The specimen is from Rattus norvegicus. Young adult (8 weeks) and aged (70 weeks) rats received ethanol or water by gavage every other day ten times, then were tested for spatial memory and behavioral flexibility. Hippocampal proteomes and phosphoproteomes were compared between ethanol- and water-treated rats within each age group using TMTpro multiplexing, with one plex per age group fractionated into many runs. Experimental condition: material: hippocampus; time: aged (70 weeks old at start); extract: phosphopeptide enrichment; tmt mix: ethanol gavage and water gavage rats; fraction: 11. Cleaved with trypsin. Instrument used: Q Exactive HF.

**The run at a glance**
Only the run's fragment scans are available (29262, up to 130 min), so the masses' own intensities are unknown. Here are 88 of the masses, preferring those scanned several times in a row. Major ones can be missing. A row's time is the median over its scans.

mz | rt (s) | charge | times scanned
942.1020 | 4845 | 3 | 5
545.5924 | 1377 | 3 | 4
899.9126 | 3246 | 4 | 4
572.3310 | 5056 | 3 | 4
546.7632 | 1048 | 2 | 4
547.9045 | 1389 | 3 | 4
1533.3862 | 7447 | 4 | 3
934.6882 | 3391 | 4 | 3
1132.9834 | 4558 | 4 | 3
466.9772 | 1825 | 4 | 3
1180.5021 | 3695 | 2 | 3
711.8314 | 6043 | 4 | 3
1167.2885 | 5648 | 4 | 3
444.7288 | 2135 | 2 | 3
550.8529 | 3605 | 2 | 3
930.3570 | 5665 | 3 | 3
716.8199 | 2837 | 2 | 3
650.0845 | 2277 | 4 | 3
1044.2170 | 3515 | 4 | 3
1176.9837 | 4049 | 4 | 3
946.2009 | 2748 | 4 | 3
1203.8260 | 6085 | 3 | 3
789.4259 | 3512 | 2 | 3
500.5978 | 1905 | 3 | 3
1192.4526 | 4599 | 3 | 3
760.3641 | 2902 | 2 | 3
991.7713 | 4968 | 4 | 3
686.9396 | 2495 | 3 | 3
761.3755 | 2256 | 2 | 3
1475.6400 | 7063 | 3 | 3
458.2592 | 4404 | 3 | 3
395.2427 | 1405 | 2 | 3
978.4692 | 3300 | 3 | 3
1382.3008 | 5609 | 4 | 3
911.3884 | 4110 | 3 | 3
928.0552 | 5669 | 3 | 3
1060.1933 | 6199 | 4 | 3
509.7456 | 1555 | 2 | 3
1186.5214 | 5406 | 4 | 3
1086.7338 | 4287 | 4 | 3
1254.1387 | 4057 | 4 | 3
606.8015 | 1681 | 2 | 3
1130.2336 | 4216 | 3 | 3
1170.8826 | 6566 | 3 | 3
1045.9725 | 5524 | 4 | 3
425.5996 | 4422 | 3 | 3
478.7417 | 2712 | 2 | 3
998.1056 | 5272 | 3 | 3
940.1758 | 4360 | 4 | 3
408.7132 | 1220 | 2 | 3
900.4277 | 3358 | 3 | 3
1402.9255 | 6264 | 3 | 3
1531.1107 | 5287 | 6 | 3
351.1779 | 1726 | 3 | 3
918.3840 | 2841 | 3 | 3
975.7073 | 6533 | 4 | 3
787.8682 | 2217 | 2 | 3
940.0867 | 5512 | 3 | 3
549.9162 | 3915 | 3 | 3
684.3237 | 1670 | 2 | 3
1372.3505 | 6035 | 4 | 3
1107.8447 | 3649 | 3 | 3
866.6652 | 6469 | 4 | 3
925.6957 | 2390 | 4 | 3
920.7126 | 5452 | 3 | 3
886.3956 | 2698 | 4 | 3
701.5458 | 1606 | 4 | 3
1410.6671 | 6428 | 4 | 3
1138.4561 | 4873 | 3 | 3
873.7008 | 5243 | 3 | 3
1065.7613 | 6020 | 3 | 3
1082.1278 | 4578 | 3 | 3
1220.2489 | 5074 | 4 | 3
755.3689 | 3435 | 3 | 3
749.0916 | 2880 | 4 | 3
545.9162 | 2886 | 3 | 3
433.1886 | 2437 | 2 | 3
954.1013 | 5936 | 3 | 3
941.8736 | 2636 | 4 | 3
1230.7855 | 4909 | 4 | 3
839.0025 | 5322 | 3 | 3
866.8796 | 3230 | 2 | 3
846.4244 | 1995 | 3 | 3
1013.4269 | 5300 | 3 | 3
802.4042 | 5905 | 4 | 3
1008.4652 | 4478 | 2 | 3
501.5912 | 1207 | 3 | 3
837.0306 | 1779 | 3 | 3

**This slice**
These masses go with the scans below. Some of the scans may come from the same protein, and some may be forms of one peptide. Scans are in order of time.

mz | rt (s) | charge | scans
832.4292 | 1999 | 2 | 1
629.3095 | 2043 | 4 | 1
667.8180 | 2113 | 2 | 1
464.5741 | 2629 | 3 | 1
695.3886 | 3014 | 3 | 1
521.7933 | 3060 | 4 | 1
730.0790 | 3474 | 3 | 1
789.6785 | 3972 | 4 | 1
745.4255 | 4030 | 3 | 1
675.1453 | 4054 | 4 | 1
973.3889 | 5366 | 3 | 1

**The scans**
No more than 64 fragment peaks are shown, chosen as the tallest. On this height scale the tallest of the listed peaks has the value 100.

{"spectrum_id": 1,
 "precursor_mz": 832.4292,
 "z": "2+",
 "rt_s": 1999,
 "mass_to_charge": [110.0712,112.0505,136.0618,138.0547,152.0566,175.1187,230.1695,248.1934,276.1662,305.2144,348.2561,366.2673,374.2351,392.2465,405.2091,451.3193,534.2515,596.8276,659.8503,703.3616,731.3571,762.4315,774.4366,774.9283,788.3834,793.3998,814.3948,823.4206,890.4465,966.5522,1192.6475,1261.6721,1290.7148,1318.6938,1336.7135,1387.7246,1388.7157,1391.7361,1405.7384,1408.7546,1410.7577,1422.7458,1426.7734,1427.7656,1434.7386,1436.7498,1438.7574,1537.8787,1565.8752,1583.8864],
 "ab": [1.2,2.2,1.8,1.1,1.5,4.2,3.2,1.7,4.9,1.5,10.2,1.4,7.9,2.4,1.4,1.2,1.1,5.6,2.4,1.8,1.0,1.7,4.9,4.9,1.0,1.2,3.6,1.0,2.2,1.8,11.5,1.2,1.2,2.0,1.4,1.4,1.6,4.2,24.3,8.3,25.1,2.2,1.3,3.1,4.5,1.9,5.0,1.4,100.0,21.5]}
Best candidate: (+304.21)-S(+79.97)PEK(+304.21)EETR (90%)
Peak labels: 175.1187 is y1 | 276.1662 is y2 | 305.2144 is whole tag | 405.2091 is y3 | 534.2515 is y4 | 596.8276 is y7 2+ | 823.4206 is parent-H2O 2+ | 966.5522 is y5 | 1192.6475 is y7 | 1290.7148 is b6-H3PO4

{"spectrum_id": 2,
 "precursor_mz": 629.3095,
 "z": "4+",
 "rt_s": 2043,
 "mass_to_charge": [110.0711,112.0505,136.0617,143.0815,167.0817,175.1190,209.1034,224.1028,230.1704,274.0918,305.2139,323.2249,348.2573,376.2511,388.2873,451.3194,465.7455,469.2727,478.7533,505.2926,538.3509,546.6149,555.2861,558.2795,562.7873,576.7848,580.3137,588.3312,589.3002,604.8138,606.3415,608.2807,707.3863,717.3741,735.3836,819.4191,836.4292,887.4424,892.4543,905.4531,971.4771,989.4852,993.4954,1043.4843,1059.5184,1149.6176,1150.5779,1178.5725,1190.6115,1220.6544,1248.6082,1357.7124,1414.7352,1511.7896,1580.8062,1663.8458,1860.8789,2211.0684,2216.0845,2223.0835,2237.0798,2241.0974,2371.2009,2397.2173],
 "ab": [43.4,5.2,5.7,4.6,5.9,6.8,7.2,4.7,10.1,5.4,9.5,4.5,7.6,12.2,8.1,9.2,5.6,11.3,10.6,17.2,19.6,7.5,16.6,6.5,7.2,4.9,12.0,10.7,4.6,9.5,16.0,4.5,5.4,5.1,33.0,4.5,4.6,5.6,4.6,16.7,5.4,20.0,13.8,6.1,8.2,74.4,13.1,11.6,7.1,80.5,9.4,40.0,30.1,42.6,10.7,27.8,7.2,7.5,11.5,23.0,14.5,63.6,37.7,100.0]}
Best candidate: (+304.21)-AETETS(+79.97)PGHAPDRQN(+0.98)SK(+304.21) (65%) or (+304.21)-AETETS(+79.97)PGHAPDRQ(+0.98)NSK(+304.21) (20%)
Peak labels (first sequence): 110.0711 is Imm-H | 209.1034 is internal-HA | 305.2139 is whole tag | 348.2573 is a1 | 376.2511 is b1 | 451.3194 is y1 | 469.2727 is y5 2+ | 505.2926 is b2 | 538.3509 is y2 | 588.3312 is b3-H2O | 604.8138 is parent-H3PO4 4+ | 606.3415 is b3 | 707.3863 is a4 | 717.3741 is b4-H2O | 735.3836 is b4 | 836.4292 is b5 | 905.4531 is b6-H3PO4 | 1059.5184 is b8-H3PO4 | 1149.6176 is y7 | 1220.6544 is y8 | 1357.7124 is y9 | 1414.7352 is y10 | 1511.7896 is y11 | 1580.8062 is y12-H3PO4

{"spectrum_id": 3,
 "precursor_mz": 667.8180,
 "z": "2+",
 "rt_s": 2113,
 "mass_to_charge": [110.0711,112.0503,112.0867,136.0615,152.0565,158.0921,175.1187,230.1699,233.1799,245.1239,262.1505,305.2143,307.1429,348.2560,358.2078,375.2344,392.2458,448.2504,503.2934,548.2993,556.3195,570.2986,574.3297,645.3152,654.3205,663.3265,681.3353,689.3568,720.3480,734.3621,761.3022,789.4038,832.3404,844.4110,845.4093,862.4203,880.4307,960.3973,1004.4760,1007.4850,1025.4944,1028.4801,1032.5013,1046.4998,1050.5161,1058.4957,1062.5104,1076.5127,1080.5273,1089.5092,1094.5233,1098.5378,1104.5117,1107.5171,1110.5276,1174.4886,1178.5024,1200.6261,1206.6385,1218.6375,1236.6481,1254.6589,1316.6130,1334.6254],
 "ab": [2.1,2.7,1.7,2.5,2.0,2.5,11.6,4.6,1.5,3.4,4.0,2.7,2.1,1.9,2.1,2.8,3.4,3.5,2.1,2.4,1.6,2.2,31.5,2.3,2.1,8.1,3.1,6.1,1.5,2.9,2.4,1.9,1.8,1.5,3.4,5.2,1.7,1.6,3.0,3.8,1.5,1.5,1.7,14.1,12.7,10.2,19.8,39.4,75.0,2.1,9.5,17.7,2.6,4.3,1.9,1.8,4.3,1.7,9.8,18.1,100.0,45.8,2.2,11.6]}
Best candidate: (+304.21)-SSS(+79.97)DAQLSR (70%) or (+304.21)-SS(+79.97)SDAQLSR (30%)
Peak labels (first sequence): 112.0867 is Imm-R-NH3 | 158.0921 is y1-NH3 | 175.1187 is y1 | 245.1239 is y2-NH3 | 262.1505 is y2 | 305.2143 is whole tag | 358.2078 is y3-NH3 | 375.2344 is y3 | 392.2458 is b1 | 503.2934 is y4 | 548.2993 is b3-H3PO4 | 556.3195 is y5-H2O | 574.3297 is y5 | 663.3265 is b4-H3PO4 | 689.3568 is y6 | 734.3621 is b5-H3PO4 | 761.3022 is b4 | 832.3404 is b5 | 845.4093 is y8-H3PO4 | 862.4203 is b6-H3PO4 | 960.3973 is b6 | 1334.6254 is parent

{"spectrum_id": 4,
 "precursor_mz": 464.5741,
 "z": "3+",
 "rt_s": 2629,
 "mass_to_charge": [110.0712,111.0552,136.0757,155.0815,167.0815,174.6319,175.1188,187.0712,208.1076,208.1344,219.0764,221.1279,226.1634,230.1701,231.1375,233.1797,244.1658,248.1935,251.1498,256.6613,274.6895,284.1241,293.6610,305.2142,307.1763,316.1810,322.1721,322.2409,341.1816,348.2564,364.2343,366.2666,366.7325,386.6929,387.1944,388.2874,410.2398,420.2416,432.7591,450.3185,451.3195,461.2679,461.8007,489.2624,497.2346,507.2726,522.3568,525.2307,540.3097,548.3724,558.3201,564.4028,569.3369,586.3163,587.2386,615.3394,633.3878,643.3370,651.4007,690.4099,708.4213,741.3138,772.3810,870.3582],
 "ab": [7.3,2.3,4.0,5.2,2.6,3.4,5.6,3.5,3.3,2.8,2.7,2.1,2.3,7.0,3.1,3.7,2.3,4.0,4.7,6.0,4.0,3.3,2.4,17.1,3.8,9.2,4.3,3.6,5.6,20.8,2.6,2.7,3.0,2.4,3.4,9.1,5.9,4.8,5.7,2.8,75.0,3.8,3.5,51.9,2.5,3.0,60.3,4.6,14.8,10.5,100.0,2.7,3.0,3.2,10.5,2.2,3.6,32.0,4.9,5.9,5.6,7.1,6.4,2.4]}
Best candidate: (+304.21)-DS(+79.97)PGEAK(+304.21) (99%)
Peak labels: 155.0815 is internal-PG | 187.0712 is internal-GE | 226.1634 is y1 2+ | 284.1241 is internal-PGE | 305.2142 is whole tag | 420.2416 is b1 | 451.3195 is y1 | 489.2624 is b2-H3PO4 | 522.3568 is y2 | 586.3163 is b3-H3PO4 | 587.2386 is b2 | 633.3878 is y3-H2O | 643.3370 is b4-H3PO4 | 651.4007 is y3 | 690.4099 is y4-H2O | 708.4213 is y4 | 741.3138 is b4 | 772.3810 is b5-H3PO4 | 870.3582 is b5

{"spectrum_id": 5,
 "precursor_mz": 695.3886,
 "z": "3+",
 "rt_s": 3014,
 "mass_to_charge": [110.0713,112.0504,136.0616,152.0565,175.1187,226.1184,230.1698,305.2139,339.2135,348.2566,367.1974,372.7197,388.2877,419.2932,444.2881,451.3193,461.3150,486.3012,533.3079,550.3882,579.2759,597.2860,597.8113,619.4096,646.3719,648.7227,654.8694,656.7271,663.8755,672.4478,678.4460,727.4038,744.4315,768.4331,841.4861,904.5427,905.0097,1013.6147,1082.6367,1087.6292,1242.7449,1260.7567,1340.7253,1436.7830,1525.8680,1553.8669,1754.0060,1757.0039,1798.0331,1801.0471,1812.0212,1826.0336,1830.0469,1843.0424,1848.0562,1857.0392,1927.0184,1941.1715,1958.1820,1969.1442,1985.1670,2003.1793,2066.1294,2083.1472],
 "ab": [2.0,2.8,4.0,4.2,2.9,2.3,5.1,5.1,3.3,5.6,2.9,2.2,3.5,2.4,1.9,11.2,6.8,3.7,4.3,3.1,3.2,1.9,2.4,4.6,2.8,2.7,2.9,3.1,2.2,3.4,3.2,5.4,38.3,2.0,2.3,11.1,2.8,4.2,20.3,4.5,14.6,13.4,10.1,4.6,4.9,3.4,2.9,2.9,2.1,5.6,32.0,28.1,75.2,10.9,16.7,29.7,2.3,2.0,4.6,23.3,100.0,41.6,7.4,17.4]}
Best candidate: (+304.21)-RPADIRS(+79.97)PEQVK(+304.21) (99%)
Peak labels: 305.2139 is whole tag | 372.7197 is b4 2+ | 451.3193 is y1 | 461.3150 is b1 | 550.3882 is y2 | 654.8694 is b9-H3PO4 2+ | 678.4460 is y3 | 727.4038 is b4-NH3 | 744.4315 is b4 | 768.4331 is b11-H3PO4 2+ | 904.5427 is y5 | 1013.6147 is b6 | 1082.6367 is b7-H3PO4 | 1242.7449 is y8-H3PO4 | 1340.7253 is y8 | 1436.7830 is b10-H3PO4 | 1525.8680 is y11-H3PO4

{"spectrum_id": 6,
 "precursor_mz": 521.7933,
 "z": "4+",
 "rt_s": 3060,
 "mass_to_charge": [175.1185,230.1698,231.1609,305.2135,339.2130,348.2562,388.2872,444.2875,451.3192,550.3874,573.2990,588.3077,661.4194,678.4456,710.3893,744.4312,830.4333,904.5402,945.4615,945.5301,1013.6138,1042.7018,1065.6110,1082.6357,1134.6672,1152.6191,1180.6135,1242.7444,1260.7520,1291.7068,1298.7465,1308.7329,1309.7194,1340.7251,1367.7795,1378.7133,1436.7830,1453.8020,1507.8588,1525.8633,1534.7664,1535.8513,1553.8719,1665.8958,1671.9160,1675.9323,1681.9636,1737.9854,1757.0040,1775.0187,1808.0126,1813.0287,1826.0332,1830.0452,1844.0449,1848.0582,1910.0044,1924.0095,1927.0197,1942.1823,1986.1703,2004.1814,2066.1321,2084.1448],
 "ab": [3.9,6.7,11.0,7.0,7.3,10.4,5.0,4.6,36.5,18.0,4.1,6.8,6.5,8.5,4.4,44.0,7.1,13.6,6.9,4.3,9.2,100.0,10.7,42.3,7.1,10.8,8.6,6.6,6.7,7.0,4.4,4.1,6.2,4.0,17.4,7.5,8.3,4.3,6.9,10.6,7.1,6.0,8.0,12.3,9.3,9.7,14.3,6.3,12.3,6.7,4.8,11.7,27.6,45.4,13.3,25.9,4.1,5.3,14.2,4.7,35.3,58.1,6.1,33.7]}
The same neutral mass as scan 5, at another charge. The peaks in common include scan 5's b4, b6, y1, y2, y3, y5 and y8.
Best candidate: (+304.21)-RPADIRS(+79.97)PEQVK(+304.21) (99%)
Peak labels: 231.1609 is b1 2+ | 305.2135 is whole tag | 451.3192 is y1 | 550.3874 is y2 | 661.4194 is y3-NH3 | 678.4456 is y3 | 744.4312 is b4 | 904.5402 is y5 | 1013.6138 is b6 | 1082.6357 is b7-H3PO4 | 1152.6191 is a7 | 1180.6135 is b7 | 1242.7444 is y8-H3PO4 | 1308.7329 is b9-H3PO4 | 1340.7251 is y8 | 1436.7830 is b10-H3PO4 | 1525.8633 is y11-H3PO4 | 1534.7664 is b10 | 1535.8513 is b11-H3PO4 | 2084.1448 is parent

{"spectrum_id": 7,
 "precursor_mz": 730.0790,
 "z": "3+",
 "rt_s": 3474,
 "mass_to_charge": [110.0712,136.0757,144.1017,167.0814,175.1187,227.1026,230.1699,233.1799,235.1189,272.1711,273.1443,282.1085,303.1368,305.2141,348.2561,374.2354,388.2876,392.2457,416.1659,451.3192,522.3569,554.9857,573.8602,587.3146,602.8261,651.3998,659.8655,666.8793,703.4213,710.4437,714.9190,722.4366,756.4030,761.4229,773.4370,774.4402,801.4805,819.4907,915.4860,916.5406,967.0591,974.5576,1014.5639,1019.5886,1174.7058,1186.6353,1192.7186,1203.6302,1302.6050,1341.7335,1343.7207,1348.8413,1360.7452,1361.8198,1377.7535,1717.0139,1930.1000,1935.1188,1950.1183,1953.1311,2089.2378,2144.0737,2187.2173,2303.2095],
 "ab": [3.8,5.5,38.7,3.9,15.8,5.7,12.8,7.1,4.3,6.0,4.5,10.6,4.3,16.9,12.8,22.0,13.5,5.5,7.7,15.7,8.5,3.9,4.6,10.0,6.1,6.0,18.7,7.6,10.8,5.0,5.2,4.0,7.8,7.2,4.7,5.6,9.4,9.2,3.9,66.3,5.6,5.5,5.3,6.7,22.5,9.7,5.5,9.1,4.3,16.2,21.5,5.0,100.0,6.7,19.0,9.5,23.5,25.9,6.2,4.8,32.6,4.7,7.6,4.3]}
Best candidate: (+304.21)-S(+79.97)PAEAK(+304.21)PPAEAK(+304.21) (99%)
Peak labels: 305.2141 is whole tag | 451.3192 is y1 | 522.3569 is y2 | 651.3998 is y3 | 710.4437 is y8 2+ | 722.4366 is y4 | 801.4805 is y5-H2O | 819.4907 is y5 | 916.5406 is y6 | 1174.7058 is b6-H3PO4 | 1348.8413 is y7 | 1717.0139 is y11

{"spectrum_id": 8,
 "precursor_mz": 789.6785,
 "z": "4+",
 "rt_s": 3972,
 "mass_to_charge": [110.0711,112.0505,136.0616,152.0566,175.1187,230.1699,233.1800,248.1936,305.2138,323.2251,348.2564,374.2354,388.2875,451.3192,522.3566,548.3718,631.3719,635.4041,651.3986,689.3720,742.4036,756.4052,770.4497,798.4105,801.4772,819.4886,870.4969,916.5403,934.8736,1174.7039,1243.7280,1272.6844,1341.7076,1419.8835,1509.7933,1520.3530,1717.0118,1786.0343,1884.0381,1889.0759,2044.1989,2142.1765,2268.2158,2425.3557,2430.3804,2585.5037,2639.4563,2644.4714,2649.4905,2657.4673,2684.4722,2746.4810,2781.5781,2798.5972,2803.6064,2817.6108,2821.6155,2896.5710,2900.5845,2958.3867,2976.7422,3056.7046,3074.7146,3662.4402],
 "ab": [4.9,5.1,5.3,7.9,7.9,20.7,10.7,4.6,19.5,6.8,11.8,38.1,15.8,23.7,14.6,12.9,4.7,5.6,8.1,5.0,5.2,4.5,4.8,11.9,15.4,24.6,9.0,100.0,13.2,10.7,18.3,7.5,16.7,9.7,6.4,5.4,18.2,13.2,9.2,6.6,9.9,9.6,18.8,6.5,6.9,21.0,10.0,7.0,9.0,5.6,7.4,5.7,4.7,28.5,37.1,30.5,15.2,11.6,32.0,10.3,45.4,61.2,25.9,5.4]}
Relative to scan 7, the neutral mass is about 967.47 Da heavier. The peaks in common include that scan's y1, y2, y3, y5, y6 and y11.
Best candidate: (+304.21)-S(+79.97)PAEAK(+304.21)S(+79.97)PAEAK(+304.21)PPAEAK(+304.21) (99%)
Peak labels: 305.2138 is whole tag | 451.3192 is y1 | 522.3566 is y2 | 651.3986 is y3 | 742.4036 is b5-H3PO4 | 801.4772 is y5-H2O | 819.4886 is y5 | 916.5403 is y6 | 1174.7039 is b6-H3PO4 | 1272.6844 is b6 | 1341.7076 is b7-H3PO4 | 1419.8835 is y8 | 1509.7933 is b9-H3PO4 | 1717.0118 is y11 | 1786.0343 is y12-H3PO4 | 2142.1765 is b12-H3PO4 | 2684.4722 is y17

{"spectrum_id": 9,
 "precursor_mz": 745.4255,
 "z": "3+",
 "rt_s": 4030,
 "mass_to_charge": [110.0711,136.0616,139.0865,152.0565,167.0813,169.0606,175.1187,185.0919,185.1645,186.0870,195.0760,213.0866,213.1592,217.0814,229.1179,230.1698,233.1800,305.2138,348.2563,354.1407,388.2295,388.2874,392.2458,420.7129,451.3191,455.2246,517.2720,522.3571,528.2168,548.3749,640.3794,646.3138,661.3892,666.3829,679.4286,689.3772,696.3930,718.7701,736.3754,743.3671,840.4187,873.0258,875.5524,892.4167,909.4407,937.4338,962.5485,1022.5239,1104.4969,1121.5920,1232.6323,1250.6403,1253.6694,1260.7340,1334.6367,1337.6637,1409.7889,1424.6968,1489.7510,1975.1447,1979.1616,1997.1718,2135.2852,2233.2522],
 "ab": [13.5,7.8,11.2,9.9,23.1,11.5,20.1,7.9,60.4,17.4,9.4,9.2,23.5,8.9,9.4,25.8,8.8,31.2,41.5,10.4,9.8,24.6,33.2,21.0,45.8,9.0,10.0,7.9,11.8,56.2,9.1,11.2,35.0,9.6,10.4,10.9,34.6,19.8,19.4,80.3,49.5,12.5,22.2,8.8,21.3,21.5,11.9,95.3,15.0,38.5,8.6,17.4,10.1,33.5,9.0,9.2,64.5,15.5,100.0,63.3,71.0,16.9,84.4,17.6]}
Best candidate: (+304.21)-SPAEAK(+304.21)S(+79.97)PVEVK(+304.21) (90%)
Peak labels: 305.2138 is whole tag | 392.2458 is b1 | 451.3191 is y1 | 679.4286 is y3 | 689.3772 is b4 | 873.0258 is y11-H3PO4 2+ | 875.5524 is y5

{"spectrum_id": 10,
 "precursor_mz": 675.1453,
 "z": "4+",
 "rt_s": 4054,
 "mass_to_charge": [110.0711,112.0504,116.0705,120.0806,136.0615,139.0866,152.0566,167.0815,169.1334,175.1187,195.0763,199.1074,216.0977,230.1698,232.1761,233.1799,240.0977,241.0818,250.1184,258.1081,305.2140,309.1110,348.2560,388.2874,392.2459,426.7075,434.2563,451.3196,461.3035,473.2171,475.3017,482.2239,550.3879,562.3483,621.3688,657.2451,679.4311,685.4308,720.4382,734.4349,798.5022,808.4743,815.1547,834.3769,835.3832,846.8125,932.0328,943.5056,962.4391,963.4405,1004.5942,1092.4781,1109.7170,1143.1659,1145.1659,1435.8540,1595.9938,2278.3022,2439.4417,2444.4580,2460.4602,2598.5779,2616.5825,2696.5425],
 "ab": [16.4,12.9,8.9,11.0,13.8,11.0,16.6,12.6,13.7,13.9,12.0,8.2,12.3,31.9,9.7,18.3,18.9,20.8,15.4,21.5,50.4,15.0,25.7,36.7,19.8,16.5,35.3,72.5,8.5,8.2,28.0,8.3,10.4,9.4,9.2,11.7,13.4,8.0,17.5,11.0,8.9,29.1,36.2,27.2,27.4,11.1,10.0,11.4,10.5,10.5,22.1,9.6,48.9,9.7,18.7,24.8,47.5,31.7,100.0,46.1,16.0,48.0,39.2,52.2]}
Best candidate: (+304.21)-K(+304.21)EEVK(+304.21)S(+79.97)PVEEVK(+304.21) (98%)
Peak labels: 305.2140 is whole tag | 451.3196 is y1 | 550.3879 is y2 | 679.4311 is y3 | 798.5022 is b6-H3PO4 2+ | 808.4743 is y4 | 932.0328 is y11-H3PO4 2+ | 1004.5942 is y6 | 1595.9938 is b6-H3PO4

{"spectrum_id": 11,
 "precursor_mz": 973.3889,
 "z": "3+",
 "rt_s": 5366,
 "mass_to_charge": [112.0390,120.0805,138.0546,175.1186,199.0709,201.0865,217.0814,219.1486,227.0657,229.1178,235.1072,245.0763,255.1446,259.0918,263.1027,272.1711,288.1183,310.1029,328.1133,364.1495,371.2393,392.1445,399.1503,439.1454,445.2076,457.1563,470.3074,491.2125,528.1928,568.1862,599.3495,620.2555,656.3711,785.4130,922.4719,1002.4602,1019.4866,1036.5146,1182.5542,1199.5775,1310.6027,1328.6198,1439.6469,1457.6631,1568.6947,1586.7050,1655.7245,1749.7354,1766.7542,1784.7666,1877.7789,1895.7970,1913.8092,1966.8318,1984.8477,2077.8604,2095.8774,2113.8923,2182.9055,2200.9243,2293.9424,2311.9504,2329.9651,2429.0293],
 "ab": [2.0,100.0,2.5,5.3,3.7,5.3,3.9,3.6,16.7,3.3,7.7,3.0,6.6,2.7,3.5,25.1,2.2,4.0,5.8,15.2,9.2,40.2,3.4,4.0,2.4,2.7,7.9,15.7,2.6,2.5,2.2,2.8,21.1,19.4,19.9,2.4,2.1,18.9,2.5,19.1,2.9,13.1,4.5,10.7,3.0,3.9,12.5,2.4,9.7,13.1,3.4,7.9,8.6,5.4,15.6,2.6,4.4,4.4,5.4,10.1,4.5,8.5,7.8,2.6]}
Best candidate: (+42.01)-SDFVESEAEES(+79.97)EEEYNHEGEVVPR (80%) or (+42.01)-SDFVES(+79.97)EAEESEEEYNHEGEVVPR (15%)
Peak labels (first sequence): 120.0805 is Imm-F | 175.1186 is y1 | 201.0865 is internal-EA | 217.0814 is a2 | 227.0657 is b2-H2O | 229.1178 is internal-VE | 235.1072 is internal-DF-CO | 245.0763 is b2 | 255.1446 is y2-NH3 | 259.0918 is internal-EE | 263.1027 is internal-DF | 272.1711 is y2 | 288.1183 is internal-SEA | 364.1495 is a3 | 371.2393 is y3 | 392.1445 is b3 | 470.3074 is y4 | 491.2125 is b4 | 599.3495 is y5 | 620.2555 is b5 | 656.3711 is y6 | 785.4130 is y7 | 922.4719 is y8 | 1019.4866 is y9-NH3 | 1036.5146 is y9 | 1182.5542 is y10-NH3 | 1199.5775 is y10 | 1310.6027 is y11-H2O | 1328.6198 is y11 | 1439.6469 is y12-H2O | 1457.6631 is y12 | 1568.6947 is y13-H2O | 1586.7050 is y13 | 1655.7245 is y14-H3PO4 | 1784.7666 is y15-H3PO4 | 1913.8092 is y16-H3PO4 | 1984.8477 is y17-H3PO4 | 2113.8923 is y18-H3PO4 | 2200.9243 is y19-H3PO4 | 2329.9651 is y20-H3PO4 | 2429.0293 is y21-H3PO4

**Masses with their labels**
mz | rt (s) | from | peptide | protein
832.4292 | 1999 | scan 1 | (+304.21)-S(+79.97)PEK(+304.21)EETR | Nefh
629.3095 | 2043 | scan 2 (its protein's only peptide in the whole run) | (+304.21)-AETETS(+79.97)PGHAPDRQN(+0.98)SK(+304.21) (uncertain) | Tmem51 (rests on one peptide)
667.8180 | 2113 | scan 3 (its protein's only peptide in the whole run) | (+304.21)-SSS(+79.97)DAQLSR (site uncertain) | Tbc1d22b (rests on one peptide)
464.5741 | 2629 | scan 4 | (+304.21)-DS(+79.97)PGEAK(+304.21) | Nefh
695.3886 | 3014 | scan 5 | (+304.21)-RPADIRS(+79.97)PEQVK(+304.21) | Nefh
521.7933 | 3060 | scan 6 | (+304.21)-RPADIRS(+79.97)PEQVK(+304.21) | Nefh
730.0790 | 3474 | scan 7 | (+304.21)-S(+79.97)PAEAK(+304.21)PPAEAK(+304.21) | Nefh
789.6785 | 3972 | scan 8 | (+304.21)-S(+79.97)PAEAK(+304.21)S(+79.97)PAEAK(+304.21)PPAEAK(+304.21) | Nefh
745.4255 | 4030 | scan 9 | (+304.21)-SPAEAK(+304.21)S(+79.97)PVEVK(+304.21) | Nefh
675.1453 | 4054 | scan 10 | (+304.21)-K(+304.21)EEVK(+304.21)S(+79.97)PVEEVK(+304.21) | Nefh
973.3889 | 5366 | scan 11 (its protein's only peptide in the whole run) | (+42.01)-SDFVESEAEES(+79.97)EEEYNHEGEVVPR (site uncertain) | Supt6h (rests on one peptide)

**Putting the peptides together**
- Scans 1, 4, 5, 6, 7, 8, 9 and 10: 7 peptides of Neurofilament heavy polypeptide (Nefh, P16884). These scans cover residues 672-683, 714-731, 840-851, 860-867, 875-886 and 936-942 of its 1072 residues.